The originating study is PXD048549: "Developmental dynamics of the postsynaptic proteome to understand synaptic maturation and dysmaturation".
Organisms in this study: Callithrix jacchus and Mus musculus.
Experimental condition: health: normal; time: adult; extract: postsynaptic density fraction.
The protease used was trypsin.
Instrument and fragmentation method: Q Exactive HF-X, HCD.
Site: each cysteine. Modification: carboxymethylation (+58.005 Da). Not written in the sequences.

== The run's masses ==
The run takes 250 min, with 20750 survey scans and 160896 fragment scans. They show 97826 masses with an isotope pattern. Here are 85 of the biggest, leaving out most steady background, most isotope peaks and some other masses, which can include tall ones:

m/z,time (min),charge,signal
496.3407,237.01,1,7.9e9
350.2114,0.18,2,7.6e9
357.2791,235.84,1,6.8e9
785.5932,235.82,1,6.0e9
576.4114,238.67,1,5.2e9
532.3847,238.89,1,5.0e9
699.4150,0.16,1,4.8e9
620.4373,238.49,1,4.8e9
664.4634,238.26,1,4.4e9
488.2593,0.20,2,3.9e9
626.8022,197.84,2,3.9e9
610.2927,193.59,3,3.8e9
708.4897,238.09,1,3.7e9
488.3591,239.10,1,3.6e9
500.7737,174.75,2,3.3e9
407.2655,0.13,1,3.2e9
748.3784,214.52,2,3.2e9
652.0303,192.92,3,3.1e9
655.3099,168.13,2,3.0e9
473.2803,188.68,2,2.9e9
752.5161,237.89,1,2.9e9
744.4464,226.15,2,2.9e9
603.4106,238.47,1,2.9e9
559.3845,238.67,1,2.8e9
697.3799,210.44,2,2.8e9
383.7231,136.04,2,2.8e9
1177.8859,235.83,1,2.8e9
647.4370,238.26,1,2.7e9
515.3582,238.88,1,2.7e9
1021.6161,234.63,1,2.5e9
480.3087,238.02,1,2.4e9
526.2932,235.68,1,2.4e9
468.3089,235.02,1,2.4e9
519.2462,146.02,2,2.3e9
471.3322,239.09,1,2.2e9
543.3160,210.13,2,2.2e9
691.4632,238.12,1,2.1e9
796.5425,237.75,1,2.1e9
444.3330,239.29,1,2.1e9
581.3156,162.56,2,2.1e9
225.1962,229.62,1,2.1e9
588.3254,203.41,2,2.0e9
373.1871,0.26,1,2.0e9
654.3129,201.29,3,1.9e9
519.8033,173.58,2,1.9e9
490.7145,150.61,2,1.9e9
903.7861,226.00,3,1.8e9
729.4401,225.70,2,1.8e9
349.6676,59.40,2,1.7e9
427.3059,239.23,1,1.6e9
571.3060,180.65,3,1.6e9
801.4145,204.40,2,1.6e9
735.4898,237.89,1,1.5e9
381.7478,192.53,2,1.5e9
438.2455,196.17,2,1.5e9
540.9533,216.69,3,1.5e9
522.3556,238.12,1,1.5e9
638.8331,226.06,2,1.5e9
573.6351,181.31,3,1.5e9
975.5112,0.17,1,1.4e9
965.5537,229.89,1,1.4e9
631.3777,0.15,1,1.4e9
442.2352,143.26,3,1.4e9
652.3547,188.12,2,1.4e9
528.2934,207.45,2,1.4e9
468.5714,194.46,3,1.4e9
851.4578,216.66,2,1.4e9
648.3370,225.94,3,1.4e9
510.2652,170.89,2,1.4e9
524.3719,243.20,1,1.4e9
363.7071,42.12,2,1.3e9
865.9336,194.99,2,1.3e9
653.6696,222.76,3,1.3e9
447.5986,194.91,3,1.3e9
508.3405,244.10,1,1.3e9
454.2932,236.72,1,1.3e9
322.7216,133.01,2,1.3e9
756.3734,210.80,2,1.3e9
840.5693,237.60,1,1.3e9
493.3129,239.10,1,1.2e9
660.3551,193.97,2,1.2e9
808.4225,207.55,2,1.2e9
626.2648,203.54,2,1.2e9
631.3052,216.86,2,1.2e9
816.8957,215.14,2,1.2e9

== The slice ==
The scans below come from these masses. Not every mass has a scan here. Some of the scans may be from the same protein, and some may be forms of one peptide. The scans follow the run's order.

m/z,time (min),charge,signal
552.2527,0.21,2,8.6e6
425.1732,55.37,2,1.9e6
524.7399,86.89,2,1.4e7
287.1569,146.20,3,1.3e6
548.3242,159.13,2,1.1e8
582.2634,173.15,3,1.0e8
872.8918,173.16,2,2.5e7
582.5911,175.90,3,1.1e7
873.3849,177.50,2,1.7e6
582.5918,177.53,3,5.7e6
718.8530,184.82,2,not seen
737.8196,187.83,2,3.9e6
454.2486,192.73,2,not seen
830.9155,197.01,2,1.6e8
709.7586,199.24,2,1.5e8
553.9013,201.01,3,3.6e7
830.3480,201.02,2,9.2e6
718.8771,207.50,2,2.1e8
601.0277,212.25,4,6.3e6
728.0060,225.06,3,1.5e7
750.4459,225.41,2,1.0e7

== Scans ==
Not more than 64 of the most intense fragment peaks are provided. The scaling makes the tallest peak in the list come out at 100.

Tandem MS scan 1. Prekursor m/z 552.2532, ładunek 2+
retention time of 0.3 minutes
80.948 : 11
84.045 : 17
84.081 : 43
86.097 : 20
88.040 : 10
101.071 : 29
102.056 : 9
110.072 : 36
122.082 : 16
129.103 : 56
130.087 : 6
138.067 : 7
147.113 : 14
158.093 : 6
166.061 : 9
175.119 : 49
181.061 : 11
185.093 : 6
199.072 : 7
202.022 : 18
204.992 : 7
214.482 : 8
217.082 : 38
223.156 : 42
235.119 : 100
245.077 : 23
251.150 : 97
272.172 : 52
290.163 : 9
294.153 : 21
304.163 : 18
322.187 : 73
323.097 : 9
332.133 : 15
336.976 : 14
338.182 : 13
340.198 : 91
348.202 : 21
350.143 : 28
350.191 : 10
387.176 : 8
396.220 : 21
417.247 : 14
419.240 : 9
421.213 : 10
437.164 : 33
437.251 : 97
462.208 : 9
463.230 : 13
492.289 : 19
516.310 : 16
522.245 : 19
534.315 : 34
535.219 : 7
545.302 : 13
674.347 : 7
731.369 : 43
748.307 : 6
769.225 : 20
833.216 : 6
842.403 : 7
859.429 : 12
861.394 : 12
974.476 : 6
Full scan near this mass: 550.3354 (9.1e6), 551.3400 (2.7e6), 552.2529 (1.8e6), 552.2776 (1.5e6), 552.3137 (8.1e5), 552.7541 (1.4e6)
Assignment: DEQGEQLER (0.99)
Source protein: Synaptosomal-associated protein 25 (Snap25, P60879, Mus musculus)
Annotation:
80.948 : 11 <n/a>
84.045 : 17 <Imm-E-H2O>
84.081 : 43 <n/a>
86.097 : 20 <Imm-L/I>
88.040 : 10 <a1+>
101.071 : 29 <Imm-Q>
102.056 : 9 <Imm-E>
110.072 : 36 <n/a>
122.082 : 16 <n/a>
129.103 : 56 <n/a>
130.087 : 6 <n/a>
138.067 : 7 <n/a>
147.113 : 14 <n/a>
158.093 : 6 <y1-NH3+>
166.061 : 9 <n/a>
175.119 : 49 <y1+>
181.061 : 11 <n/a>
185.093 : 6 <n/a>
199.072 : 7 <n/a>
202.022 : 18 <n/a>
204.992 : 7 <n/a>
214.482 : 8 <n/a>
217.082 : 38 <a2+>
223.156 : 42 <n/a>
235.119 : 100 <n/a>
245.077 : 23 <b2+>
251.150 : 97 <n/a>
272.172 : 52 <n/a>
290.163 : 9 <n/a>
294.153 : 21 <n/a>
304.163 : 18 <y2+>
322.187 : 73 <n/a>
323.097 : 9 <n/a>
332.133 : 15 <n/a>
336.976 : 14 <n/a>
338.182 : 13 <n/a>
340.198 : 91 <n/a>
348.202 : 21 <n/a>
350.143 : 28 <n/a>
350.191 : 10 <n/a>
387.176 : 8 <n/a>
396.220 : 21 <n/a>
417.247 : 14 <y3+>
419.240 : 9 <n/a>
421.213 : 10 <y7-H2O++>
437.164 : 33 <n/a>
437.251 : 97 <n/a>
462.208 : 9 <n/a>
463.230 : 13 <n/a>
492.289 : 19 <n/a>
516.310 : 16 <n/a>
522.245 : 19 <n/a>
534.315 : 34 <n/a>
535.219 : 7 <n/a>
545.302 : 13 <y4+>
674.347 : 7 <y5+>
731.369 : 43 <y6+>
748.307 : 6 <n/a>
769.225 : 20 <n/a>
833.216 : 6 <n/a>
842.403 : 7 <y7-NH3+>
859.429 : 12 <y7+>
861.394 : 12 <n/a>
974.476 : 6 <n/a>

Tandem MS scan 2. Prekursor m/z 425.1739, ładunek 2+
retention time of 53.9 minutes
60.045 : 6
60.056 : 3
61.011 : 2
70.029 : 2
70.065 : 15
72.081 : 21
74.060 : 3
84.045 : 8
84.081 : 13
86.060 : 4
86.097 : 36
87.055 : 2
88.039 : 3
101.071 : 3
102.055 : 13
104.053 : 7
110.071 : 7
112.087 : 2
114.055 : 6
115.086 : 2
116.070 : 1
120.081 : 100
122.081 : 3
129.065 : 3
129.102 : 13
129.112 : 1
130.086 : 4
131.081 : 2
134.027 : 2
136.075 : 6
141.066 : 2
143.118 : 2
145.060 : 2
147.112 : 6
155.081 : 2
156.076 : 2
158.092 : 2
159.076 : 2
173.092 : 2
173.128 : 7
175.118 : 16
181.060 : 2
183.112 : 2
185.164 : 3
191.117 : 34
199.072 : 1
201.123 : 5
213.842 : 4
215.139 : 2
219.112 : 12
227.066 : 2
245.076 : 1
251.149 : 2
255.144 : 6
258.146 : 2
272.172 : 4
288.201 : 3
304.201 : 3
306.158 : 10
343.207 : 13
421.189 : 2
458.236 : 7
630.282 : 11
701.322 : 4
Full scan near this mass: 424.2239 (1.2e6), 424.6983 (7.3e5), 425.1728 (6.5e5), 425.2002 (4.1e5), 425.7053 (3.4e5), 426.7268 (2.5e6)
Assignment: [Acetyl]-AEDADMR (0.90)
Source protein: Synaptosomal-associated protein 25 (Snap25, P60879, Mus musculus)
Annotation:
60.045 : 6 <n/a>
60.056 : 3 <n/a>
61.011 : 2 <n/a>
70.029 : 2 <n/a>
70.065 : 15 <n/a>
72.081 : 21 <n/a>
74.060 : 3 <n/a>
84.045 : 8 <Imm-E-H2O>
84.081 : 13 <n/a>
86.060 : 4 <a1+>
86.097 : 36 <n/a>
87.055 : 2 <n/a>
88.039 : 3 <Imm-D>
101.071 : 3 <n/a>
102.055 : 13 <Imm-E>
104.053 : 7 <Imm-M>
110.071 : 7 <n/a>
112.087 : 2 <Imm-R-NH3>
114.055 : 6 <b1+>
115.086 : 2 <n/a>
116.070 : 1 <n/a>
120.081 : 100 <n/a>
122.081 : 3 <n/a>
129.065 : 3 <n/a>
129.102 : 13 <n/a>
129.112 : 1 <Imm-R>
130.086 : 4 <n/a>
131.081 : 2 <n/a>
134.027 : 2 <n/a>
136.075 : 6 <n/a>
141.066 : 2 <n/a>
143.118 : 2 <n/a>
145.060 : 2 <n/a>
147.112 : 6 <n/a>
155.081 : 2 <n/a>
156.076 : 2 <n/a>
158.092 : 2 <y1-NH3+>
159.076 : 2 <n/a>
173.092 : 2 <n/a>
173.128 : 7 <n/a>
175.118 : 16 <y1+>
181.060 : 2 <n/a>
183.112 : 2 <n/a>
185.164 : 3 <n/a>
191.117 : 34 <n/a>
199.072 : 1 <n/a>
201.123 : 5 <n/a>
213.842 : 4 <n/a>
215.139 : 2 <n/a>
219.112 : 12 <n/a>
227.066 : 2 <n/a>
245.076 : 1 <n/a>
251.149 : 2 <n/a>
255.144 : 6 <n/a>
258.146 : 2 <n/a>
272.172 : 4 <n/a>
288.201 : 3 <n/a>
304.201 : 3 <n/a>
306.158 : 10 <y2+>
343.207 : 13 <n/a>
421.189 : 2 <y3+>
458.236 : 7 <n/a>
630.282 : 11 <n/a>
701.322 : 4 <n/a>

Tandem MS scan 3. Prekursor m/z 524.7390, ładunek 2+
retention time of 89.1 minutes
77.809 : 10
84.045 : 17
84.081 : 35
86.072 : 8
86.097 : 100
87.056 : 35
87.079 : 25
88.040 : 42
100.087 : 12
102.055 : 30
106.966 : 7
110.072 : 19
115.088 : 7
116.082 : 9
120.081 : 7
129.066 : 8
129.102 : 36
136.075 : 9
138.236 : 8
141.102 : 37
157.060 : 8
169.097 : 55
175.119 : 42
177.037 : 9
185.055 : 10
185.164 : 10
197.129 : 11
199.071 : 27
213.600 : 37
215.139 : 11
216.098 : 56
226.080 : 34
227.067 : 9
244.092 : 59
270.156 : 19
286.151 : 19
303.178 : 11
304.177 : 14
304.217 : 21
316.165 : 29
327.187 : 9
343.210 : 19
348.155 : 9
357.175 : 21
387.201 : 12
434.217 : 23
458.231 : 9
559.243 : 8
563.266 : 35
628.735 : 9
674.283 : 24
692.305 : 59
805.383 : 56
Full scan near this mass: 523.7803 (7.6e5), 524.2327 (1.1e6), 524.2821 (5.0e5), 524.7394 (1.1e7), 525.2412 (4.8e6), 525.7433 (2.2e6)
Assignment: NELEEMQR (0.99)
Source protein: Synaptosomal-associated protein 25 (Snap25, P60879, Mus musculus)
Annotation:
77.809 : 10 <n/a>
84.045 : 17 <Imm-E-H2O>
84.081 : 35 <n/a>
86.072 : 8 <n/a>
86.097 : 100 <Imm-L/I>
87.056 : 35 <a1+>
87.079 : 25 <n/a>
88.040 : 42 <n/a>
100.087 : 12 <n/a>
102.055 : 30 <Imm-E>
106.966 : 7 <n/a>
110.072 : 19 <n/a>
115.088 : 7 <n/a>
116.082 : 9 <n/a>
120.081 : 7 <n/a>
129.066 : 8 <n/a>
129.102 : 36 <n/a>
136.075 : 9 <n/a>
138.236 : 8 <n/a>
141.102 : 37 <n/a>
157.060 : 8 <n/a>
169.097 : 55 <n/a>
175.119 : 42 <y1+>
177.037 : 9 <n/a>
185.055 : 10 <n/a>
185.164 : 10 <n/a>
197.129 : 11 <n/a>
199.071 : 27 <n/a>
213.600 : 37 <n/a>
215.139 : 11 <n/a>
216.098 : 56 <a2+>
226.080 : 34 <b2-H2O+>
227.067 : 9 <b2-NH3+>
244.092 : 59 <b2+>
270.156 : 19 <n/a>
286.151 : 19 <y2-NH3+>
303.178 : 11 <y2+>
304.177 : 14 <n/a>
304.217 : 21 <n/a>
316.165 : 29 <n/a>
327.187 : 9 <n/a>
343.210 : 19 <n/a>
348.155 : 9 <n/a>
357.175 : 21 <b3+>
387.201 : 12 <n/a>
434.217 : 23 <y3+>
458.231 : 9 <n/a>
559.243 : 8 <n/a>
563.266 : 35 <y4+>
628.735 : 9 <n/a>
674.283 : 24 <y5-H2O+>
692.305 : 59 <y5+>
805.383 : 56 <y6+>

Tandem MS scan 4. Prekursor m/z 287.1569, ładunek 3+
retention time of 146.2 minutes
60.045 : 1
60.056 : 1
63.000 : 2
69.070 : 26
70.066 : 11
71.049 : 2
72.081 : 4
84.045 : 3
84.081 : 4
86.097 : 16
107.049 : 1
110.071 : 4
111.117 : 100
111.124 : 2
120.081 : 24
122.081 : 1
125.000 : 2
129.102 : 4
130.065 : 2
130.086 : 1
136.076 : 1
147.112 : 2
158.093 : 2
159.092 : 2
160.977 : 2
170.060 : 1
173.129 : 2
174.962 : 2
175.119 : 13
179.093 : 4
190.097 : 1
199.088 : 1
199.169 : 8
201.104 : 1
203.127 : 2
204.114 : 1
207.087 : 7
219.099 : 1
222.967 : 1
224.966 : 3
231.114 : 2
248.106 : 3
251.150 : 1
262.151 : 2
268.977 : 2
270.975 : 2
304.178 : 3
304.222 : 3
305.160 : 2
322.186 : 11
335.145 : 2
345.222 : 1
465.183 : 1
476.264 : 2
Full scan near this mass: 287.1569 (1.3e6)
Assignment: none found

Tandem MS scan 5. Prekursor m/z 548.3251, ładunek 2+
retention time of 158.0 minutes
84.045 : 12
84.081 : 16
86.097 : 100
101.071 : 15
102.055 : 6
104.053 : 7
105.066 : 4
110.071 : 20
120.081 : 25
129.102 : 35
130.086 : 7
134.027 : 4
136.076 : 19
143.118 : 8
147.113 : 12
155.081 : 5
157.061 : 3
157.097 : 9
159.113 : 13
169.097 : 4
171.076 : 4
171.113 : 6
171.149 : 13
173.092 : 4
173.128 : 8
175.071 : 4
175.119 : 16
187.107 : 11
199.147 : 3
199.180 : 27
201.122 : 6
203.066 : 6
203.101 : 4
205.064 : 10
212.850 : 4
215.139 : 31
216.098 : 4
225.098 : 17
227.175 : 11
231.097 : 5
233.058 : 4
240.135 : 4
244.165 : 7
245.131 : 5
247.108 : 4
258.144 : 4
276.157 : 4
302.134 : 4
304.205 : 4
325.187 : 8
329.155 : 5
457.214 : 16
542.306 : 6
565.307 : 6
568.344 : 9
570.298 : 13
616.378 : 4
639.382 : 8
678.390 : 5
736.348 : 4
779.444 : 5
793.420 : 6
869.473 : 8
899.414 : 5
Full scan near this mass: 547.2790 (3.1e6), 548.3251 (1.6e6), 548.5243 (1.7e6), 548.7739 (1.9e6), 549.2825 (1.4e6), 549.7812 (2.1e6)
Assignment: none found

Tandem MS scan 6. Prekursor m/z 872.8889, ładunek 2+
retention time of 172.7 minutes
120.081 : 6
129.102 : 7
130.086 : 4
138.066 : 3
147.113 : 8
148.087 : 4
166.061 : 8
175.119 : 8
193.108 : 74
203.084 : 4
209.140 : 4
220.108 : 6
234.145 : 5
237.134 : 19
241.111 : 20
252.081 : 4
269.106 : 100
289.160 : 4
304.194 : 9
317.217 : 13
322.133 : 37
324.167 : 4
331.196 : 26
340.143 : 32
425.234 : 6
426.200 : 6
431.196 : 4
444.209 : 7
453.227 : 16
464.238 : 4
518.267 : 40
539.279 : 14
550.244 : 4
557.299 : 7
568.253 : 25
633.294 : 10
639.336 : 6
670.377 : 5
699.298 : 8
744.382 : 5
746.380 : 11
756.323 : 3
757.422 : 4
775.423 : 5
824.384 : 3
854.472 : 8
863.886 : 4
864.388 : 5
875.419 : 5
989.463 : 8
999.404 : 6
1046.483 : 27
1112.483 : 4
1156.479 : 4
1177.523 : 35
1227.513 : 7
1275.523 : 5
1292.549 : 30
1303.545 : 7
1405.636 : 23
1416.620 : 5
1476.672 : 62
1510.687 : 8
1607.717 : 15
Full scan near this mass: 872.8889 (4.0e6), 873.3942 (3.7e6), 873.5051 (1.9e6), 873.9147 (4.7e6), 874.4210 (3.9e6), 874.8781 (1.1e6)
Assignment: HMALDMGNEIDTQNR (0.99)
Source protein: Synaptosomal-associated protein 25 (Snap25, P60879, Mus musculus)
Annotation:
120.081 : 6 <n/a>
129.102 : 7 <n/a>
130.086 : 4 <n/a>
138.066 : 3 <n/a>
147.113 : 8 <n/a>
148.087 : 4 <n/a>
166.061 : 8 <n/a>
175.119 : 8 <y1+>
193.108 : 74 <n/a>
203.084 : 4 <int MA>
209.140 : 4 <n/a>
220.108 : 6 <n/a>
234.145 : 5 <n/a>
237.134 : 19 <n/a>
241.111 : 20 <a2+>
252.081 : 4 <n/a>
269.106 : 100 <b2+>
289.160 : 4 <y2+>
304.194 : 9 <n/a>
317.217 : 13 <n/a>
322.133 : 37 <b3-H2O+>
324.167 : 4 <n/a>
331.196 : 26 <n/a>
340.143 : 32 <b3+>
425.234 : 6 <a4+>
426.200 : 6 <n/a>
431.196 : 4 <int MALD>
444.209 : 7 <n/a>
453.227 : 16 <b4+>
464.238 : 4 <n/a>
518.267 : 40 <y4+>
539.279 : 14 <n/a>
550.244 : 4 <b5-H2O+>
557.299 : 7 <n/a>
568.253 : 25 <b5+>
633.294 : 10 <y5+>
639.336 : 6 <n/a>
670.377 : 5 <n/a>
699.298 : 8 <b6+>
744.382 : 5 <n/a>
746.380 : 11 <y6+>
756.323 : 3 <b7+>
757.422 : 4 <n/a>
775.423 : 5 <n/a>
824.384 : 3 <n/a>
854.472 : 8 <n/a>
863.886 : 4 <prec-H2O++>
864.388 : 5 <prec-H2O++ M+1>
875.419 : 5 <y7+>
989.463 : 8 <y8+>
999.404 : 6 <b9+>
1046.483 : 27 <y9+>
1112.483 : 4 <b10+>
1156.479 : 4 <n/a>
1177.523 : 35 <y10+>
1227.513 : 7 <b11+>
1275.523 : 5 <y11-NH3+>
1292.549 : 30 <y11+>
1303.545 : 7 <n/a>
1405.636 : 23 <y12+>
1416.620 : 5 <n/a>
1476.672 : 62 <y13+>
1510.687 : 8 <n/a>
1607.717 : 15 <y14+>

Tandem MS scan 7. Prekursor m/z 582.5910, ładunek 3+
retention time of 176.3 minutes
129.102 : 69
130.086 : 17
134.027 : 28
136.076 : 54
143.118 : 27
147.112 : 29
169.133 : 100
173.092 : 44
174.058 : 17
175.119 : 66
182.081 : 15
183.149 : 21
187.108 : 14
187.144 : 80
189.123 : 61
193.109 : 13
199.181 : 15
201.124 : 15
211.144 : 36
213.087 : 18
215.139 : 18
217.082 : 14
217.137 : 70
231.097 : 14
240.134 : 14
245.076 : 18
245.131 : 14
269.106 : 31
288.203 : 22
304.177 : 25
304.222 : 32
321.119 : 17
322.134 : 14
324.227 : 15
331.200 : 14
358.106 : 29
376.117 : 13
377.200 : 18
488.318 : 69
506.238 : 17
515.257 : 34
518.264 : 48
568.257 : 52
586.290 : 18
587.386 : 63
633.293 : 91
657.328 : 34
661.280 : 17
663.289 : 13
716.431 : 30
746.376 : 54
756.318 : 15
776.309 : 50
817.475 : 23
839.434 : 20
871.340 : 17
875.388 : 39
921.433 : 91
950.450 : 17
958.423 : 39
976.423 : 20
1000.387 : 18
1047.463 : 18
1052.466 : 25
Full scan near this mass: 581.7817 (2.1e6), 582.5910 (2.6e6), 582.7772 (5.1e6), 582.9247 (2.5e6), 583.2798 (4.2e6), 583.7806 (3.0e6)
Compared with scan 6, the neutral mass is about 0.99 Da heavier. The peaks in common include scan 6's b2+, b5+, b7+, y1+, y4+, y5+ and y6+. Moved by the same mass: scan 6's b9+ to 1000.39, y9+ to 1047.46.
Assignment: HMALDMGN[Deamidated]EIDTQNR (0.98)
Source protein: Synaptosomal-associated protein 25 (Snap25, P60879, Mus musculus)
Annotation:
129.102 : 69 <n/a>
130.086 : 17 <n/a>
134.027 : 28 <n/a>
136.076 : 54 <n/a>
143.118 : 27 <n/a>
147.112 : 29 <n/a>
169.133 : 100 <n/a>
173.092 : 44 <n/a>
174.058 : 17 <n/a>
175.119 : 66 <y1+>
182.081 : 15 <n/a>
183.149 : 21 <n/a>
187.108 : 14 <n/a>
187.144 : 80 <n/a>
189.123 : 61 <n/a>
193.109 : 13 <n/a>
199.181 : 15 <n/a>
201.124 : 15 <n/a>
211.144 : 36 <n/a>
213.087 : 18 <n/a>
215.139 : 18 <n/a>
217.082 : 14 <n/a>
217.137 : 70 <n/a>
231.097 : 14 <n/a>
240.134 : 14 <n/a>
245.076 : 18 <n/a>
245.131 : 14 <n/a>
269.106 : 31 <b2+>
288.203 : 22 <n/a>
304.177 : 25 <n/a>
304.222 : 32 <n/a>
321.119 : 17 <n/a>
322.134 : 14 <b3-H2O+>
324.227 : 15 <n/a>
331.200 : 14 <n/a>
358.106 : 29 <n/a>
376.117 : 13 <n/a>
377.200 : 18 <n/a>
488.318 : 69 <n/a>
506.238 : 17 <n/a>
515.257 : 34 <n/a>
518.264 : 48 <y4+>
568.257 : 52 <b5+>
586.290 : 18 <n/a>
587.386 : 63 <n/a>
633.293 : 91 <y5+>
657.328 : 34 <n/a>
661.280 : 17 <n/a>
663.289 : 13 <n/a>
716.431 : 30 <n/a>
746.376 : 54 <y6+>
756.318 : 15 <b7+>
776.309 : 50 <n/a>
817.475 : 23 <n/a>
839.434 : 20 <n/a>
871.340 : 17 <b8+>
875.388 : 39 <n/a>
921.433 : 91 <n/a>
950.450 : 17 <n/a>
958.423 : 39 <n/a>
976.423 : 20 <n/a>
1000.387 : 18 <b9+>
1047.463 : 18 <y9+>
1052.466 : 25 <n/a>

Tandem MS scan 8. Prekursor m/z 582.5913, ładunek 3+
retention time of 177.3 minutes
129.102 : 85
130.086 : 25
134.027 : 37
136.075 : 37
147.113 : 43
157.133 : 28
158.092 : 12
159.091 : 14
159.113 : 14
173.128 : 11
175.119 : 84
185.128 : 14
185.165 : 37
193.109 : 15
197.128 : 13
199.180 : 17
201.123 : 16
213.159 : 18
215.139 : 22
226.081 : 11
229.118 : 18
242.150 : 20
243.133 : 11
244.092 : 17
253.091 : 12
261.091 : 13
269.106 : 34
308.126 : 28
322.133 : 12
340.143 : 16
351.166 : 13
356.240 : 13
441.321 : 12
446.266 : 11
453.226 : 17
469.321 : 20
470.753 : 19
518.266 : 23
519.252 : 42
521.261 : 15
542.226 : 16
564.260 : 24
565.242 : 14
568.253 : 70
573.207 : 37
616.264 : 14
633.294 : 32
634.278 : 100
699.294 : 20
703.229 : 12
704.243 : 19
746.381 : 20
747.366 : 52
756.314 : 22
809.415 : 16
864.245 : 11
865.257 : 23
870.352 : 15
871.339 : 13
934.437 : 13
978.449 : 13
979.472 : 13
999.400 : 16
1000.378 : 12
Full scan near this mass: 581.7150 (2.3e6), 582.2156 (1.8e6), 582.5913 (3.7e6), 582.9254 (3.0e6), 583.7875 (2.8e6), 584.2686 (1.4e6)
The same precursor as scan 7. A modification may sit on another residue here, which would move the fragments between the two sites. Recurring here: that scan's b2+, b5+, b7+ and y1+.
Assignment: HMALDMGNEIDTQN[Deamidated]R (0.95)
Source protein: Synaptosomal-associated protein 25 (Snap25, P60879, Mus musculus)
Annotation:
129.102 : 85 <n/a>
130.086 : 25 <n/a>
134.027 : 37 <n/a>
136.075 : 37 <n/a>
147.113 : 43 <n/a>
157.133 : 28 <n/a>
158.092 : 12 <y1-NH3+>
159.091 : 14 <n/a>
159.113 : 14 <n/a>
173.128 : 11 <n/a>
175.119 : 84 <y1+>
185.128 : 14 <n/a>
185.165 : 37 <n/a>
193.109 : 15 <n/a>
197.128 : 13 <n/a>
199.180 : 17 <n/a>
201.123 : 16 <n/a>
213.159 : 18 <n/a>
215.139 : 22 <n/a>
226.081 : 11 <n/a>
229.118 : 18 <n/a>
242.150 : 20 <n/a>
243.133 : 11 <n/a>
244.092 : 17 <n/a>
253.091 : 12 <n/a>
261.091 : 13 <n/a>
269.106 : 34 <b2+>
308.126 : 28 <n/a>
322.133 : 12 <b3-H2O+>
340.143 : 16 <b3+>
351.166 : 13 <n/a>
356.240 : 13 <n/a>
441.321 : 12 <n/a>
446.266 : 11 <n/a>
453.226 : 17 <b4+>
469.321 : 20 <n/a>
470.753 : 19 <n/a>
518.266 : 23 <n/a>
519.252 : 42 <y4+>
521.261 : 15 <n/a>
542.226 : 16 <n/a>
564.260 : 24 <n/a>
565.242 : 14 <n/a>
568.253 : 70 <b5+>
573.207 : 37 <n/a>
616.264 : 14 <y5-H2O+>
633.294 : 32 <n/a>
634.278 : 100 <y5+>
699.294 : 20 <b6+>
703.229 : 12 <n/a>
704.243 : 19 <n/a>
746.381 : 20 <n/a>
747.366 : 52 <y6+>
756.314 : 22 <b7+>
809.415 : 16 <n/a>
864.245 : 11 <n/a>
865.257 : 23 <n/a>
870.352 : 15 <b8+>
871.339 : 13 <n/a>
934.437 : 13 <n/a>
978.449 : 13 <n/a>
979.472 : 13 <n/a>
999.400 : 16 <b9+>
1000.378 : 12 <n/a>

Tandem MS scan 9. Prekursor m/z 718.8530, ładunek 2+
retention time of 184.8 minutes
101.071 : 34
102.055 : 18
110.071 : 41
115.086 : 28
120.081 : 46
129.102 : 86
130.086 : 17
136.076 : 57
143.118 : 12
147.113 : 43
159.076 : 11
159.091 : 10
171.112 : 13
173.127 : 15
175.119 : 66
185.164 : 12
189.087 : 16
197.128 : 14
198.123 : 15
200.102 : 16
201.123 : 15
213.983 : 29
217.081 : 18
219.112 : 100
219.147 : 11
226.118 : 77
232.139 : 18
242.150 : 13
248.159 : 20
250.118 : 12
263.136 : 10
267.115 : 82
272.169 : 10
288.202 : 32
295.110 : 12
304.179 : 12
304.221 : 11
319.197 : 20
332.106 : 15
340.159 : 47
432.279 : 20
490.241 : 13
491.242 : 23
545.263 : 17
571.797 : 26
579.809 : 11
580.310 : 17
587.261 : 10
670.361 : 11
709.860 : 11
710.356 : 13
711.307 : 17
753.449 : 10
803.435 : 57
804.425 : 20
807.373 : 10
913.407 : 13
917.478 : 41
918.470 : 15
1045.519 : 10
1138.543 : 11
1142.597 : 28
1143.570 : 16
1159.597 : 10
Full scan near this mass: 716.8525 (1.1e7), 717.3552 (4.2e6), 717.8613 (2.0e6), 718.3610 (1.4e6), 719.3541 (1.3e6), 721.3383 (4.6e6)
Assignment: YMPQNPCIIATK (0.99)
Source protein: Histone-binding protein RBBP4 (Rbbp4, Q60972, Mus musculus)
Annotation:
101.071 : 34 <Imm-Q>
102.055 : 18 <n/a>
110.071 : 41 <n/a>
115.086 : 28 <n/a>
120.081 : 46 <n/a>
129.102 : 86 <y1-H2O+>
130.086 : 17 <y1-NH3+>
136.076 : 57 <Imm-Y>
143.118 : 12 <n/a>
147.113 : 43 <y1+>
159.076 : 11 <n/a>
159.091 : 10 <n/a>
171.112 : 13 <n/a>
173.127 : 15 <n/a>
175.119 : 66 <n/a>
185.164 : 12 <n/a>
189.087 : 16 <n/a>
197.128 : 14 <n/a>
198.123 : 15 <n/a>
200.102 : 16 <n/a>
201.123 : 15 <n/a>
213.983 : 29 <n/a>
217.081 : 18 <n/a>
219.112 : 100 <n/a>
219.147 : 11 <n/a>
226.118 : 77 <n/a>
232.139 : 18 <n/a>
242.150 : 13 <n/a>
248.159 : 20 <y2+>
250.118 : 12 <n/a>
263.136 : 10 <n/a>
267.115 : 82 <a2+>
272.169 : 10 <n/a>
288.202 : 32 <n/a>
295.110 : 12 <b2+>
304.179 : 12 <n/a>
304.221 : 11 <n/a>
319.197 : 20 <y3+>
332.106 : 15 <n/a>
340.159 : 47 <int PQN>
432.279 : 20 <y4+>
490.241 : 13 <n/a>
491.242 : 23 <n/a>
545.263 : 17 <n/a>
571.797 : 26 <y10++>
579.809 : 11 <n/a>
580.310 : 17 <n/a>
587.261 : 10 <n/a>
670.361 : 11 <n/a>
709.860 : 11 <n/a>
710.356 : 13 <n/a>
711.307 : 17 <int PQNPCI>
753.449 : 10 <n/a>
803.435 : 57 <y7+>
804.425 : 20 <n/a>
807.373 : 10 <n/a>
913.407 : 13 <n/a>
917.478 : 41 <y8+>
918.470 : 15 <n/a>
1045.519 : 10 <y9+>
1138.543 : 11 <n/a>
1142.597 : 28 <y10+>
1143.570 : 16 <n/a>
1159.597 : 10 <n/a>

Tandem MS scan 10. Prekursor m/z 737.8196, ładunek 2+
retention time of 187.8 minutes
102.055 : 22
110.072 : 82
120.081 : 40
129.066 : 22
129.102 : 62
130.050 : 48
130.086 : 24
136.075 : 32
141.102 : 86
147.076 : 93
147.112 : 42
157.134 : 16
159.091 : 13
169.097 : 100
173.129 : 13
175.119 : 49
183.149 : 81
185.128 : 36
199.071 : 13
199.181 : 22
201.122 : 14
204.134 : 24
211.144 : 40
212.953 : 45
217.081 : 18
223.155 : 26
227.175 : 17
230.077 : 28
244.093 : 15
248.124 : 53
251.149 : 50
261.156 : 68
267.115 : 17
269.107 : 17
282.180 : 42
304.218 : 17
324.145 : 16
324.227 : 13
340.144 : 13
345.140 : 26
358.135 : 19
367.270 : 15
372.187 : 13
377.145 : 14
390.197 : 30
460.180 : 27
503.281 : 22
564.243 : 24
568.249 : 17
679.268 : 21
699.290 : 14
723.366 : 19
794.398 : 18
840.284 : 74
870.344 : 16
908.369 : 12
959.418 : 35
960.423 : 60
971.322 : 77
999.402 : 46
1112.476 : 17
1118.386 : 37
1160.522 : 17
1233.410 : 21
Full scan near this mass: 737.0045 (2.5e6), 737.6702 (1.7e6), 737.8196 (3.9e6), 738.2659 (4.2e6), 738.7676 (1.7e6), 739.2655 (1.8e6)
Compared with scan 6, the neutral mass is about 270.14 Da lighter. Shared peaks include scan 6's b2+, b3+, b5+, b6+, b9+ and b10+. Shifted by that mass: that scan's y4+ to 248.12 (y2+ here).
Assignment: HMALDMGNEIDTQ (0.99)
Source protein: Synaptosomal-associated protein 25 (Snap25, P60879, Mus musculus)
Annotation:
102.055 : 22 <Imm-E>
110.072 : 82 <Imm-H>
120.081 : 40 <n/a>
129.066 : 22 <y1-H2O+>
129.102 : 62 <n/a>
130.050 : 48 <y1-NH3+>
130.086 : 24 <n/a>
136.075 : 32 <n/a>
141.102 : 86 <n/a>
147.076 : 93 <y1+>
147.112 : 42 <n/a>
157.134 : 16 <n/a>
159.091 : 13 <n/a>
169.097 : 100 <n/a>
173.129 : 13 <n/a>
175.119 : 49 <n/a>
183.149 : 81 <n/a>
185.128 : 36 <n/a>
199.071 : 13 <n/a>
199.181 : 22 <n/a>
201.122 : 14 <n/a>
204.134 : 24 <n/a>
211.144 : 40 <n/a>
212.953 : 45 <n/a>
217.081 : 18 <n/a>
223.155 : 26 <n/a>
227.175 : 17 <n/a>
230.077 : 28 <n/a>
244.093 : 15 <n/a>
248.124 : 53 <y2+>
251.149 : 50 <n/a>
261.156 : 68 <n/a>
267.115 : 17 <n/a>
269.107 : 17 <b2+>
282.180 : 42 <n/a>
304.218 : 17 <n/a>
324.145 : 16 <n/a>
324.227 : 13 <n/a>
340.144 : 13 <b3+>
345.140 : 26 <y3-H2O+>
358.135 : 19 <n/a>
367.270 : 15 <n/a>
372.187 : 13 <n/a>
377.145 : 14 <n/a>
390.197 : 30 <n/a>
460.180 : 27 <n/a>
503.281 : 22 <n/a>
564.243 : 24 <n/a>
568.249 : 17 <b5+>
679.268 : 21 <n/a>
699.290 : 14 <b6+>
723.366 : 19 <n/a>
794.398 : 18 <n/a>
840.284 : 74 <n/a>
870.344 : 16 <n/a>
908.369 : 12 <n/a>
959.418 : 35 <n/a>
960.423 : 60 <n/a>
971.322 : 77 <n/a>
999.402 : 46 <b9+>
1112.476 : 17 <b10+>
1118.386 : 37 <n/a>
1160.522 : 17 <n/a>
1233.410 : 21 <n/a>

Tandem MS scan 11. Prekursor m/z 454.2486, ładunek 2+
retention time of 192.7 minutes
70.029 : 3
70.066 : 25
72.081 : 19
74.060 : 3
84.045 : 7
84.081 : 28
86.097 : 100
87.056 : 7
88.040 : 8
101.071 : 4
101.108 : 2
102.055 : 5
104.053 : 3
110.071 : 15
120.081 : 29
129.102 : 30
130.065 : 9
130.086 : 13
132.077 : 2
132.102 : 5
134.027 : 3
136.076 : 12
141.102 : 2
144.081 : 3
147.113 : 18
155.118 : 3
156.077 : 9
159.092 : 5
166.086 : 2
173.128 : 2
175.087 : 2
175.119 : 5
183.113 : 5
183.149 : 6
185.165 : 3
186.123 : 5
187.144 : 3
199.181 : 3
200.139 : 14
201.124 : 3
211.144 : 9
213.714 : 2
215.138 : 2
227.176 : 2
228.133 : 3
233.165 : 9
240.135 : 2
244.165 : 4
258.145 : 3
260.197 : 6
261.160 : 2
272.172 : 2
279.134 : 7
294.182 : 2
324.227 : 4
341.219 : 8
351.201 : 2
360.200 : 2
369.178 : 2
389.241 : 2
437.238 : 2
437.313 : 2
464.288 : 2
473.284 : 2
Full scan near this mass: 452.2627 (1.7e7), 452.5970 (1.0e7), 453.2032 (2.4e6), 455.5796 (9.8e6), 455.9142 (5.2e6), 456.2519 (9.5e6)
Assignment: NLTDLGKF (0.50)
Source protein: Synaptosomal-associated protein 25 (Snap25, P60879, Mus musculus), if the peptide is right
Annotation:
70.029 : 3 <n/a>
70.066 : 25 <n/a>
72.081 : 19 <n/a>
74.060 : 3 <Imm-T>
84.045 : 7 <n/a>
84.081 : 28 <Imm-K-NH3>
86.097 : 100 <Imm-L/I>
87.056 : 7 <a1+>
88.040 : 8 <Imm-D>
101.071 : 4 <n/a>
101.108 : 2 <Imm-K>
102.055 : 5 <n/a>
104.053 : 3 <n/a>
110.071 : 15 <n/a>
120.081 : 29 <Imm-F>
129.102 : 30 <n/a>
130.065 : 9 <n/a>
130.086 : 13 <n/a>
132.077 : 2 <n/a>
132.102 : 5 <n/a>
134.027 : 3 <n/a>
136.076 : 12 <n/a>
141.102 : 2 <n/a>
144.081 : 3 <n/a>
147.113 : 18 <n/a>
155.118 : 3 <n/a>
156.077 : 9 <n/a>
159.092 : 5 <n/a>
166.086 : 2 <y1+>
173.128 : 2 <n/a>
175.087 : 2 <n/a>
175.119 : 5 <n/a>
183.113 : 5 <n/a>
183.149 : 6 <n/a>
185.165 : 3 <n/a>
186.123 : 5 <n/a>
187.144 : 3 <n/a>
199.181 : 3 <n/a>
200.139 : 14 <a2+>
201.124 : 3 <n/a>
211.144 : 9 <n/a>
213.714 : 2 <n/a>
215.138 : 2 <n/a>
227.176 : 2 <n/a>
228.133 : 3 <b2+>
233.165 : 9 <n/a>
240.135 : 2 <n/a>
244.165 : 4 <n/a>
258.145 : 3 <n/a>
260.197 : 6 <n/a>
261.160 : 2 <n/a>
272.172 : 2 <n/a>
279.134 : 7 <n/a>
294.182 : 2 <y2+>
324.227 : 4 <n/a>
341.219 : 8 <n/a>
351.201 : 2 <y3+>
360.200 : 2 <n/a>
369.178 : 2 <n/a>
389.241 : 2 <n/a>
437.238 : 2 <n/a>
437.313 : 2 <n/a>
464.288 : 2 <y4+>
473.284 : 2 <n/a>

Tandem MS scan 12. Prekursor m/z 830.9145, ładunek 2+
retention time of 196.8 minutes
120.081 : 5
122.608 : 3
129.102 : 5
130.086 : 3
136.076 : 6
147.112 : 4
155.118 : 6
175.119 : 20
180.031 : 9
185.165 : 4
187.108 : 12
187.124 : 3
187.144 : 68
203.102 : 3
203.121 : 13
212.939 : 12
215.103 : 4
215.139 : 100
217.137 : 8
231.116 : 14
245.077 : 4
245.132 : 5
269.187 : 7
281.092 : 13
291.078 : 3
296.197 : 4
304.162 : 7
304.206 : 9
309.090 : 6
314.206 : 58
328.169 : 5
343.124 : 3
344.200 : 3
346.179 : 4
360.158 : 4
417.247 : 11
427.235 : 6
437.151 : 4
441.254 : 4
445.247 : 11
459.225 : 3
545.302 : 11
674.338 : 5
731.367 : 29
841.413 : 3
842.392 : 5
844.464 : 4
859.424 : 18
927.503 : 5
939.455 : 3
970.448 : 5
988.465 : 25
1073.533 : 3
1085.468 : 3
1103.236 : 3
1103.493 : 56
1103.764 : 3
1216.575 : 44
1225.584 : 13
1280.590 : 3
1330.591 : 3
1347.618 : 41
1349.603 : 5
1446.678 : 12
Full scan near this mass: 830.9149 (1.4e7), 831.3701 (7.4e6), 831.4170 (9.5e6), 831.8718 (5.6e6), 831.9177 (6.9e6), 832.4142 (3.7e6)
Relative to scan 1, the neutral mass is about 557.32 Da heavier. The peaks in common include that scan's y1+, y2+, y3+, y4+, y5+, y6+ and y7+.
Assignment: TLVMLDEQGEQLER (0.99)
Source protein: Synaptosomal-associated protein 25 (Snap25, P60879, Mus musculus)
Annotation:
120.081 : 5 <n/a>
122.608 : 3 <n/a>
129.102 : 5 <n/a>
130.086 : 3 <n/a>
136.076 : 6 <n/a>
147.112 : 4 <n/a>
155.118 : 6 <n/a>
175.119 : 20 <y1+>
180.031 : 9 <n/a>
185.165 : 4 <n/a>
187.108 : 12 <n/a>
187.124 : 3 <n/a>
187.144 : 68 <a2+>
203.102 : 3 <n/a>
203.121 : 13 <int VM-CO>
212.939 : 12 <n/a>
215.103 : 4 <n/a>
215.139 : 100 <b2+>
217.137 : 8 <int ML-CO>
231.116 : 14 <int VM>
245.077 : 4 <int DE>
245.132 : 5 <int ML>
269.187 : 7 <n/a>
281.092 : 13 <n/a>
291.078 : 3 <n/a>
296.197 : 4 <b3-H2O+>
304.162 : 7 <y2+>
304.206 : 9 <n/a>
309.090 : 6 <n/a>
314.206 : 58 <b3+>
328.169 : 5 <n/a>
343.124 : 3 <n/a>
344.200 : 3 <int LVM>
346.179 : 4 <n/a>
360.158 : 4 <int MLD>
417.247 : 11 <y3+>
427.235 : 6 <b4-H2O+>
437.151 : 4 <n/a>
441.254 : 4 <n/a>
445.247 : 11 <b4+>
459.225 : 3 <int VMLD>
545.302 : 11 <y4+>
674.338 : 5 <y5+>
731.367 : 29 <y6+>
841.413 : 3 <y7-H2O+>
842.392 : 5 <y7-NH3+>
844.464 : 4 <n/a>
859.424 : 18 <y7+>
927.503 : 5 <n/a>
939.455 : 3 <n/a>
970.448 : 5 <b9-NH3+>
988.465 : 25 <y8+>
1073.533 : 3 <n/a>
1085.468 : 3 <n/a>
1103.236 : 3 <n/a>
1103.493 : 56 <y9+>
1103.764 : 3 <n/a>
1216.575 : 44 <y10+>
1225.584 : 13 <n/a>
1280.590 : 3 <n/a>
1330.591 : 3 <y11-NH3+>
1347.618 : 41 <y11+>
1349.603 : 5 <n/a>
1446.678 : 12 <y12+>

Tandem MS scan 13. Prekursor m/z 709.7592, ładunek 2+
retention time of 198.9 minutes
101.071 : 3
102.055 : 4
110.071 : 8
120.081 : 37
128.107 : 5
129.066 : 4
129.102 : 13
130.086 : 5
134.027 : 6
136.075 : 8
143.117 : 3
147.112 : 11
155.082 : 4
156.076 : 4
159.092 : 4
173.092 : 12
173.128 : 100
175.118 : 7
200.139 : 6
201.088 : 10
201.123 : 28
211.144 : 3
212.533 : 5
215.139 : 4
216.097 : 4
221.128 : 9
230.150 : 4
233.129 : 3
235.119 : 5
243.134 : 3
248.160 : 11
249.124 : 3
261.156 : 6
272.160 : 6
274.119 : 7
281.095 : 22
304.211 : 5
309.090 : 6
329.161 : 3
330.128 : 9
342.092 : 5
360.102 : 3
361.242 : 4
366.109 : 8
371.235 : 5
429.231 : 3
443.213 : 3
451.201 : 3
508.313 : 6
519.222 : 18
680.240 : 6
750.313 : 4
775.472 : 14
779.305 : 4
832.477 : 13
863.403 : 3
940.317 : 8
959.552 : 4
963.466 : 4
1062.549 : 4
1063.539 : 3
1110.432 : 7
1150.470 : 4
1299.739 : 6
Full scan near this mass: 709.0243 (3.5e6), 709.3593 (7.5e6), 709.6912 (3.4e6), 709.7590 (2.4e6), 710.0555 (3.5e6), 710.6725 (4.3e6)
Assignment: FCGLCVCPCNK (0.99)
Source protein: Synaptosomal-associated protein 25 (Snap25, P60879, Mus musculus)
Annotation:
101.071 : 3 <n/a>
102.055 : 4 <n/a>
110.071 : 8 <n/a>
120.081 : 37 <Imm-F>
128.107 : 5 <n/a>
129.066 : 4 <n/a>
129.102 : 13 <y1-H2O+>
130.086 : 5 <y1-NH3+>
134.027 : 6 <n/a>
136.075 : 8 <n/a>
143.117 : 3 <n/a>
147.112 : 11 <y1+>
155.082 : 4 <n/a>
156.076 : 4 <n/a>
159.092 : 4 <n/a>
173.092 : 12 <n/a>
173.128 : 100 <n/a>
175.118 : 7 <n/a>
200.139 : 6 <n/a>
201.088 : 10 <n/a>
201.123 : 28 <n/a>
211.144 : 3 <n/a>
212.533 : 5 <n/a>
215.139 : 4 <n/a>
216.097 : 4 <n/a>
221.128 : 9 <n/a>
230.150 : 4 <n/a>
233.129 : 3 <n/a>
235.119 : 5 <n/a>
243.134 : 3 <n/a>
248.160 : 11 <n/a>
249.124 : 3 <n/a>
261.156 : 6 <y2+>
272.160 : 6 <n/a>
274.119 : 7 <n/a>
281.095 : 22 <a2+>
304.211 : 5 <n/a>
309.090 : 6 <b2+>
329.161 : 3 <n/a>
330.128 : 9 <n/a>
342.092 : 5 <n/a>
360.102 : 3 <n/a>
361.242 : 4 <n/a>
366.109 : 8 <b3+>
371.235 : 5 <n/a>
429.231 : 3 <n/a>
443.213 : 3 <n/a>
451.201 : 3 <n/a>
508.313 : 6 <n/a>
519.222 : 18 <y4+>
680.240 : 6 <y5+>
750.313 : 4 <n/a>
775.472 : 14 <n/a>
779.305 : 4 <y6+>
832.477 : 13 <n/a>
863.403 : 3 <n/a>
940.317 : 8 <y7+>
959.552 : 4 <n/a>
963.466 : 4 <n/a>
1062.549 : 4 <n/a>
1063.539 : 3 <n/a>
1110.432 : 7 <y9+>
1150.470 : 4 <n/a>
1299.739 : 6 <n/a>

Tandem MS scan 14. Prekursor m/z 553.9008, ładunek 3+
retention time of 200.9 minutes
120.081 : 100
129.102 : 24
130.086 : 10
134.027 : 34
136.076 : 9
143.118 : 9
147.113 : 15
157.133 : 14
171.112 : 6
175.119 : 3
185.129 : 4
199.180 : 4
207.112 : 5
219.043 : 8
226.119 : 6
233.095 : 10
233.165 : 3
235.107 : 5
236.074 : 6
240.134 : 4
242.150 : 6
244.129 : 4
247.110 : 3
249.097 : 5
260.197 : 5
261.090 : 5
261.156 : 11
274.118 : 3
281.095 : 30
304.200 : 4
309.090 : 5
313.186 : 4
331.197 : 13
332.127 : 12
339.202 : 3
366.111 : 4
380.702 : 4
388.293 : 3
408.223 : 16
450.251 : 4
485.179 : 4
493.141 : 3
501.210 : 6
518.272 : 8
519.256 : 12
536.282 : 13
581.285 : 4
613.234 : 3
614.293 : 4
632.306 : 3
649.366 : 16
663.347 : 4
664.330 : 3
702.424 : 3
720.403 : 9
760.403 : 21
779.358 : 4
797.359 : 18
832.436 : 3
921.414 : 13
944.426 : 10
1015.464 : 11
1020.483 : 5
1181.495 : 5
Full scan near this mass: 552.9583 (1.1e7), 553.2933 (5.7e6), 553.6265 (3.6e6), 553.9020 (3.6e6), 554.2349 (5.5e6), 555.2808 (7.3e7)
Compared with scan 13, the neutral mass is about 241.18 Da heavier. The peaks in common include that scan's b2+, b3+ and y1+. Shifted by that mass: scan 13's y4+ to 760.40 (y6+ here), y5+ to 921.41 (y7+ here), y6+ to 1020.48 (y8+ here), y7+ to 1181.50 (y9+ here).
Assignment: FCGLCVCPCNKLK (0.99)
Source protein: Synaptosomal-associated protein 25 (Snap25, P60879, Mus musculus)
Annotation:
120.081 : 100 <Imm-F>
129.102 : 24 <y1-H2O+>
130.086 : 10 <y1-NH3+>
134.027 : 34 <n/a>
136.076 : 9 <n/a>
143.118 : 9 <n/a>
147.113 : 15 <y1+>
157.133 : 14 <n/a>
171.112 : 6 <n/a>
175.119 : 3 <n/a>
185.129 : 4 <n/a>
199.180 : 4 <n/a>
207.112 : 5 <n/a>
219.043 : 8 <n/a>
226.119 : 6 <n/a>
233.095 : 10 <n/a>
233.165 : 3 <n/a>
235.107 : 5 <n/a>
236.074 : 6 <n/a>
240.134 : 4 <n/a>
242.150 : 6 <n/a>
244.129 : 4 <n/a>
247.110 : 3 <n/a>
249.097 : 5 <n/a>
260.197 : 5 <y2+>
261.090 : 5 <n/a>
261.156 : 11 <n/a>
274.118 : 3 <n/a>
281.095 : 30 <a2+>
304.200 : 4 <n/a>
309.090 : 5 <b2+>
313.186 : 4 <n/a>
331.197 : 13 <n/a>
332.127 : 12 <int CGL>
339.202 : 3 <n/a>
366.111 : 4 <b3+>
380.702 : 4 <y6++>
388.293 : 3 <y3+>
408.223 : 16 <n/a>
450.251 : 4 <n/a>
485.179 : 4 <n/a>
493.141 : 3 <int CGLC>
501.210 : 6 <int PCNK>
518.272 : 8 <n/a>
519.256 : 12 <n/a>
536.282 : 13 <n/a>
581.285 : 4 <n/a>
613.234 : 3 <n/a>
614.293 : 4 <int PCNKL>
632.306 : 3 <n/a>
649.366 : 16 <n/a>
663.347 : 4 <y5+>
664.330 : 3 <n/a>
702.424 : 3 <n/a>
720.403 : 9 <n/a>
760.403 : 21 <y6+>
779.358 : 4 <n/a>
797.359 : 18 <n/a>
832.436 : 3 <n/a>
921.414 : 13 <y7+>
944.426 : 10 <n/a>
1015.464 : 11 <n/a>
1020.483 : 5 <y8+>
1181.495 : 5 <y9+>

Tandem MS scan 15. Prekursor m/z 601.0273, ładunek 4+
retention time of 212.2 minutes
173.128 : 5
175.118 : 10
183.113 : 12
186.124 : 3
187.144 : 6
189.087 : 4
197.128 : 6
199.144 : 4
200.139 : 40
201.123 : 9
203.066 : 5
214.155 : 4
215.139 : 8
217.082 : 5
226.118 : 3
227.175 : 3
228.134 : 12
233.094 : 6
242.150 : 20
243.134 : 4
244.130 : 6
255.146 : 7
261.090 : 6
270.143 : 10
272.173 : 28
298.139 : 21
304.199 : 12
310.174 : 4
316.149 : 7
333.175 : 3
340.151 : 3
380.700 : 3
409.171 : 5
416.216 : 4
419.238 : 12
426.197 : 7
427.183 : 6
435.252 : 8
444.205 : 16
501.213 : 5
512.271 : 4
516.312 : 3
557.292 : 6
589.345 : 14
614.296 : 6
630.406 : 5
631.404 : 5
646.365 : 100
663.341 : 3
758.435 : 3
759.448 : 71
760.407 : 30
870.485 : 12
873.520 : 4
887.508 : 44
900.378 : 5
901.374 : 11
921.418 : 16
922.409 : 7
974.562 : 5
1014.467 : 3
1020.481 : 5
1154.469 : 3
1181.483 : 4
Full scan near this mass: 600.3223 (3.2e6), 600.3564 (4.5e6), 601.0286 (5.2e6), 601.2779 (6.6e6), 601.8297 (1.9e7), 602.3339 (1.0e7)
Relative to scan 14, this peptide measures about 741.40 Da heavier. The peaks in common include that scan's y5+, y6+, y6++, y7+, y8+ and y9+.
Assignment: NLTDLGKFCGLCVCPCNKLK (0.90)
Source protein: Synaptosomal-associated protein 25 (Snap25, P60879, Mus musculus)
Annotation:
173.128 : 5 <n/a>
175.118 : 10 <n/a>
183.113 : 12 <n/a>
186.124 : 3 <n/a>
187.144 : 6 <n/a>
189.087 : 4 <n/a>
197.128 : 6 <n/a>
199.144 : 4 <n/a>
200.139 : 40 <a2+>
201.123 : 9 <n/a>
203.066 : 5 <n/a>
214.155 : 4 <n/a>
215.139 : 8 <n/a>
217.082 : 5 <n/a>
226.118 : 3 <n/a>
227.175 : 3 <n/a>
228.134 : 12 <b2+>
233.094 : 6 <n/a>
242.150 : 20 <n/a>
243.134 : 4 <n/a>
244.130 : 6 <n/a>
255.146 : 7 <n/a>
261.090 : 6 <n/a>
270.143 : 10 <n/a>
272.173 : 28 <n/a>
298.139 : 21 <n/a>
304.199 : 12 <n/a>
310.174 : 4 <n/a>
316.149 : 7 <n/a>
333.175 : 3 <n/a>
340.151 : 3 <n/a>
380.700 : 3 <y6++>
409.171 : 5 <n/a>
416.216 : 4 <n/a>
419.238 : 12 <n/a>
426.197 : 7 <b4-H2O+>
427.183 : 6 <b4-NH3+>
435.252 : 8 <n/a>
444.205 : 16 <b4+>
501.213 : 5 <int PCNK>
512.271 : 4 <n/a>
516.312 : 3 <n/a>
557.292 : 6 <b5+>
589.345 : 14 <n/a>
614.296 : 6 <int PCNKL>
630.406 : 5 <n/a>
631.404 : 5 <n/a>
646.365 : 100 <n/a>
663.341 : 3 <y5+>
758.435 : 3 <n/a>
759.448 : 71 <n/a>
760.407 : 30 <y6+>
870.485 : 12 <n/a>
873.520 : 4 <n/a>
887.508 : 44 <n/a>
900.378 : 5 <n/a>
901.374 : 11 <n/a>
921.418 : 16 <y7+>
922.409 : 7 <n/a>
974.562 : 5 <n/a>
1014.467 : 3 <n/a>
1020.481 : 5 <y8+>
1154.469 : 3 <n/a>
1181.483 : 4 <y9+>

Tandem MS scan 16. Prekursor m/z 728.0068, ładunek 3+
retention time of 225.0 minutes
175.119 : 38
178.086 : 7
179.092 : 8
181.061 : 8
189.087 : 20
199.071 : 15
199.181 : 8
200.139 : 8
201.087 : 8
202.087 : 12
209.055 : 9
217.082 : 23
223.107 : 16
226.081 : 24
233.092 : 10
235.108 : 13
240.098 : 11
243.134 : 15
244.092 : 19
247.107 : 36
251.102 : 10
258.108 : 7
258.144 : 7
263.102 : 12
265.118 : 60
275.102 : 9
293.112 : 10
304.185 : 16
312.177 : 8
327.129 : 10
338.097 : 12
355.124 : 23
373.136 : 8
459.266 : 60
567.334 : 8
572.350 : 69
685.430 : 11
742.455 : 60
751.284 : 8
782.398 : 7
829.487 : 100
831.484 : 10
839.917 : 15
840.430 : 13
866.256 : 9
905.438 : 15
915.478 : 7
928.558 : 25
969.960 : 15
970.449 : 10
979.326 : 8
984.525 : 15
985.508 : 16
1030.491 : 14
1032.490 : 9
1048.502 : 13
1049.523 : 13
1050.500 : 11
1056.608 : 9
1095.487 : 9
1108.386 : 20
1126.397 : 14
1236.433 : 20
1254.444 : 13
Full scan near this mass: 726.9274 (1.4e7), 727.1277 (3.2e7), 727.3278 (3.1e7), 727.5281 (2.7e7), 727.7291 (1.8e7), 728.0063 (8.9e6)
Assignment: ENEMDENLEQVSGIIGNLR with a sodium ion in place of a proton (+21.982 Da); the site is not settled (0.90)
Source protein: Synaptosomal-associated protein 25 (Snap25, P60879, Mus musculus)
Annotation:
175.119 : 38 <y1+>
178.086 : 7 <n/a>
179.092 : 8 <n/a>
181.061 : 8 <n/a>
189.087 : 20 <n/a>
199.071 : 15 <n/a>
199.181 : 8 <n/a>
200.139 : 8 <n/a>
201.087 : 8 <n/a>
202.087 : 12 <n/a>
209.055 : 9 <n/a>
217.082 : 23 <n/a>
223.107 : 16 <n/a>
226.081 : 24 <b2-H2O+>
233.092 : 10 <n/a>
235.108 : 13 <n/a>
240.098 : 11 <int EQ-H2O>
243.134 : 15 <int LE>
244.092 : 19 <b2+>
247.107 : 36 <n/a>
251.102 : 10 <n/a>
258.108 : 7 <int EQ>
258.144 : 7 <int SGI>
263.102 : 12 <n/a>
265.118 : 60 <n/a>
275.102 : 9 <n/a>
293.112 : 10 <n/a>
304.185 : 16 <n/a>
312.177 : 8 <n/a>
327.129 : 10 <n/a>
338.097 : 12 <n/a>
355.124 : 23 <b3-H2O+>
373.136 : 8 <b3+>
459.266 : 60 <y4+>
567.334 : 8 <n/a>
572.350 : 69 <y5+>
685.430 : 11 <y6+>
742.455 : 60 <y7+>
751.284 : 8 <n/a>
782.398 : 7 <y14++>
829.487 : 100 <y8+>
831.484 : 10 <n/a>
839.917 : 15 <y15++>
840.430 : 13 <n/a>
866.256 : 9 <b7-H2O+>
905.438 : 15 <y16++>
915.478 : 7 <n/a>
928.558 : 25 <y9+>
969.960 : 15 <y17++>
970.449 : 10 <n/a>
979.326 : 8 <n/a>
984.525 : 15 <n/a>
985.508 : 16 <n/a>
1030.491 : 14 <n/a>
1032.490 : 9 <n/a>
1048.502 : 13 <n/a>
1049.523 : 13 <n/a>
1050.500 : 11 <n/a>
1056.608 : 9 <y10+>
1095.487 : 9 <n/a>
1108.386 : 20 <b9-H2O+>
1126.397 : 14 <b9+>
1236.433 : 20 <b10-H2O+>
1254.444 : 13 <b10+>

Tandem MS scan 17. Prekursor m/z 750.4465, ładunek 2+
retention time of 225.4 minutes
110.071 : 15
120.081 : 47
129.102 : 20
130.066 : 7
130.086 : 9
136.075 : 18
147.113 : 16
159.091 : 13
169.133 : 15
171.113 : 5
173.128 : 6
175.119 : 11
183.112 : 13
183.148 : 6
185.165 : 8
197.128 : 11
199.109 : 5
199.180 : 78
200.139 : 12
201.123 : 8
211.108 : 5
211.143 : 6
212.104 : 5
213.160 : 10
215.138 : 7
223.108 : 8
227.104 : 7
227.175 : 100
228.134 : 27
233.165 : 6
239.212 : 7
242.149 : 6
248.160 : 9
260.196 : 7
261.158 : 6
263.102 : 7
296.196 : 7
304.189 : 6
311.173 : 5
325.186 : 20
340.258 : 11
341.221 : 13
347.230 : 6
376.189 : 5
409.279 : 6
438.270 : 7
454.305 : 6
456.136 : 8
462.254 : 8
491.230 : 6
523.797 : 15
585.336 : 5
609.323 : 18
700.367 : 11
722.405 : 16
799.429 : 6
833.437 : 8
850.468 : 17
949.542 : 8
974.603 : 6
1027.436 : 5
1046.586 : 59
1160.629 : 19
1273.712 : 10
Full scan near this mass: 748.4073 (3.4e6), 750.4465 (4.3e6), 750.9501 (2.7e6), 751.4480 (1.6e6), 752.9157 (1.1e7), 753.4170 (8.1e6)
Assignment: ILLNPVQIFDVTK (0.99)
Source protein: Diacylglycerol kinase (DGKE, U3DBL3)
Annotation:
110.071 : 15 <n/a>
120.081 : 47 <Imm-F>
129.102 : 20 <y1-H2O+>
130.066 : 7 <n/a>
130.086 : 9 <y1-NH3+>
136.075 : 18 <n/a>
147.113 : 16 <y1+>
159.091 : 13 <n/a>
169.133 : 15 <int PV-CO>
171.113 : 5 <n/a>
173.128 : 6 <int VT-CO>
175.119 : 11 <n/a>
183.112 : 13 <int VT-H2O>
183.148 : 6 <n/a>
185.165 : 8 <n/a>
197.128 : 11 <int PV>
199.109 : 5 <n/a>
199.180 : 78 <a2+>
200.139 : 12 <int LN-CO>
201.123 : 8 <int VT>
211.108 : 5 <n/a>
211.143 : 6 <n/a>
212.104 : 5 <int NP>
213.160 : 10 <n/a>
215.138 : 7 <n/a>
223.108 : 8 <n/a>
227.104 : 7 <n/a>
227.175 : 100 <b2+>
228.134 : 27 <int LN>
233.165 : 6 <int IF-CO>
239.212 : 7 <n/a>
242.149 : 6 <int QI>
248.160 : 9 <y2+>
260.196 : 7 <n/a>
261.158 : 6 <int IF>
263.102 : 7 <int FD>
296.196 : 7 <n/a>
304.189 : 6 <n/a>
311.173 : 5 <int NPV>
325.186 : 20 <int LNP>
340.258 : 11 <b3+>
341.221 : 13 <int LLN>
347.230 : 6 <y3+>
376.189 : 5 <int IFD>
409.279 : 6 <n/a>
438.270 : 7 <int LLNP>
454.305 : 6 <b4+>
456.136 : 8 <n/a>
462.254 : 8 <y4+>
491.230 : 6 <n/a>
523.797 : 15 <y9++>
585.336 : 5 <int PVQIF>
609.323 : 18 <y5+>
700.367 : 11 <int PVQIFD>
722.405 : 16 <y6+>
799.429 : 6 <n/a>
833.437 : 8 <y7-NH3+>
850.468 : 17 <y7+>
949.542 : 8 <y8+>
974.603 : 6 <n/a>
1027.436 : 5 <n/a>
1046.586 : 59 <y9+>
1160.629 : 19 <y10+>
1273.712 : 10 <y11+>

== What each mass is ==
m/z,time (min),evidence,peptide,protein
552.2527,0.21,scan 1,DEQGEQLER,Snap25
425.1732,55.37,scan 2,[Acetyl]-AEDADMR,Snap25
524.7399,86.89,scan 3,NELEEMQR,Snap25
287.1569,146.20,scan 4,unlabelled,-
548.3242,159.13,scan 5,unlabelled,-
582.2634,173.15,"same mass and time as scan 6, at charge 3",HMALDMGNEIDTQNR,Snap25
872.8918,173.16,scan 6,HMALDMGNEIDTQNR,Snap25
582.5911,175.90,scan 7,HMALDMGN[Deamidated]EIDTQNR,Snap25
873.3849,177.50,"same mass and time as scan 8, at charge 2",HMALDMGNEIDTQN[Deamidated]R,Snap25
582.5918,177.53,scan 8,HMALDMGNEIDTQN[Deamidated]R,Snap25
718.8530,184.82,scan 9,YMPQNPCIIATK,Rbbp4
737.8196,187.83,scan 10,HMALDMGNEIDTQ,Snap25
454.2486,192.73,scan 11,NLTDLGKF (uncertain),"Snap25, if the peptide is right"
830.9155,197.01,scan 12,TLVMLDEQGEQLER,Snap25
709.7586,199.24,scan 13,FCGLCVCPCNK,Snap25
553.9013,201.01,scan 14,FCGLCVCPCNKLK,Snap25
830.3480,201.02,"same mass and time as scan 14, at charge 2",FCGLCVCPCNKLK,Snap25
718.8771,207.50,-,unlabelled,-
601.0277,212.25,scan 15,NLTDLGKFCGLCVCPCNKLK,Snap25
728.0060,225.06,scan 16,"ENEMDENLEQVSGIIGNLR plus a sodium ion in place of a proton (+21.982 Da), site not determined",Snap25
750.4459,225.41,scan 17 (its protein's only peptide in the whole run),ILLNPVQIFDVTK,DGKE (rests on one peptide)

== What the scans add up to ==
- Scans 1, 2, 3, 6, 7, 8, 10, 12, 13, 14, 15 and 16: 10 peptides of Synaptosomal-associated protein 25 (Snap25, P60879, Mus musculus). These scans cover residues 2-16, 46-59, 77-96 and 143-176 of its 206 residues. Scan 11 may belong here too.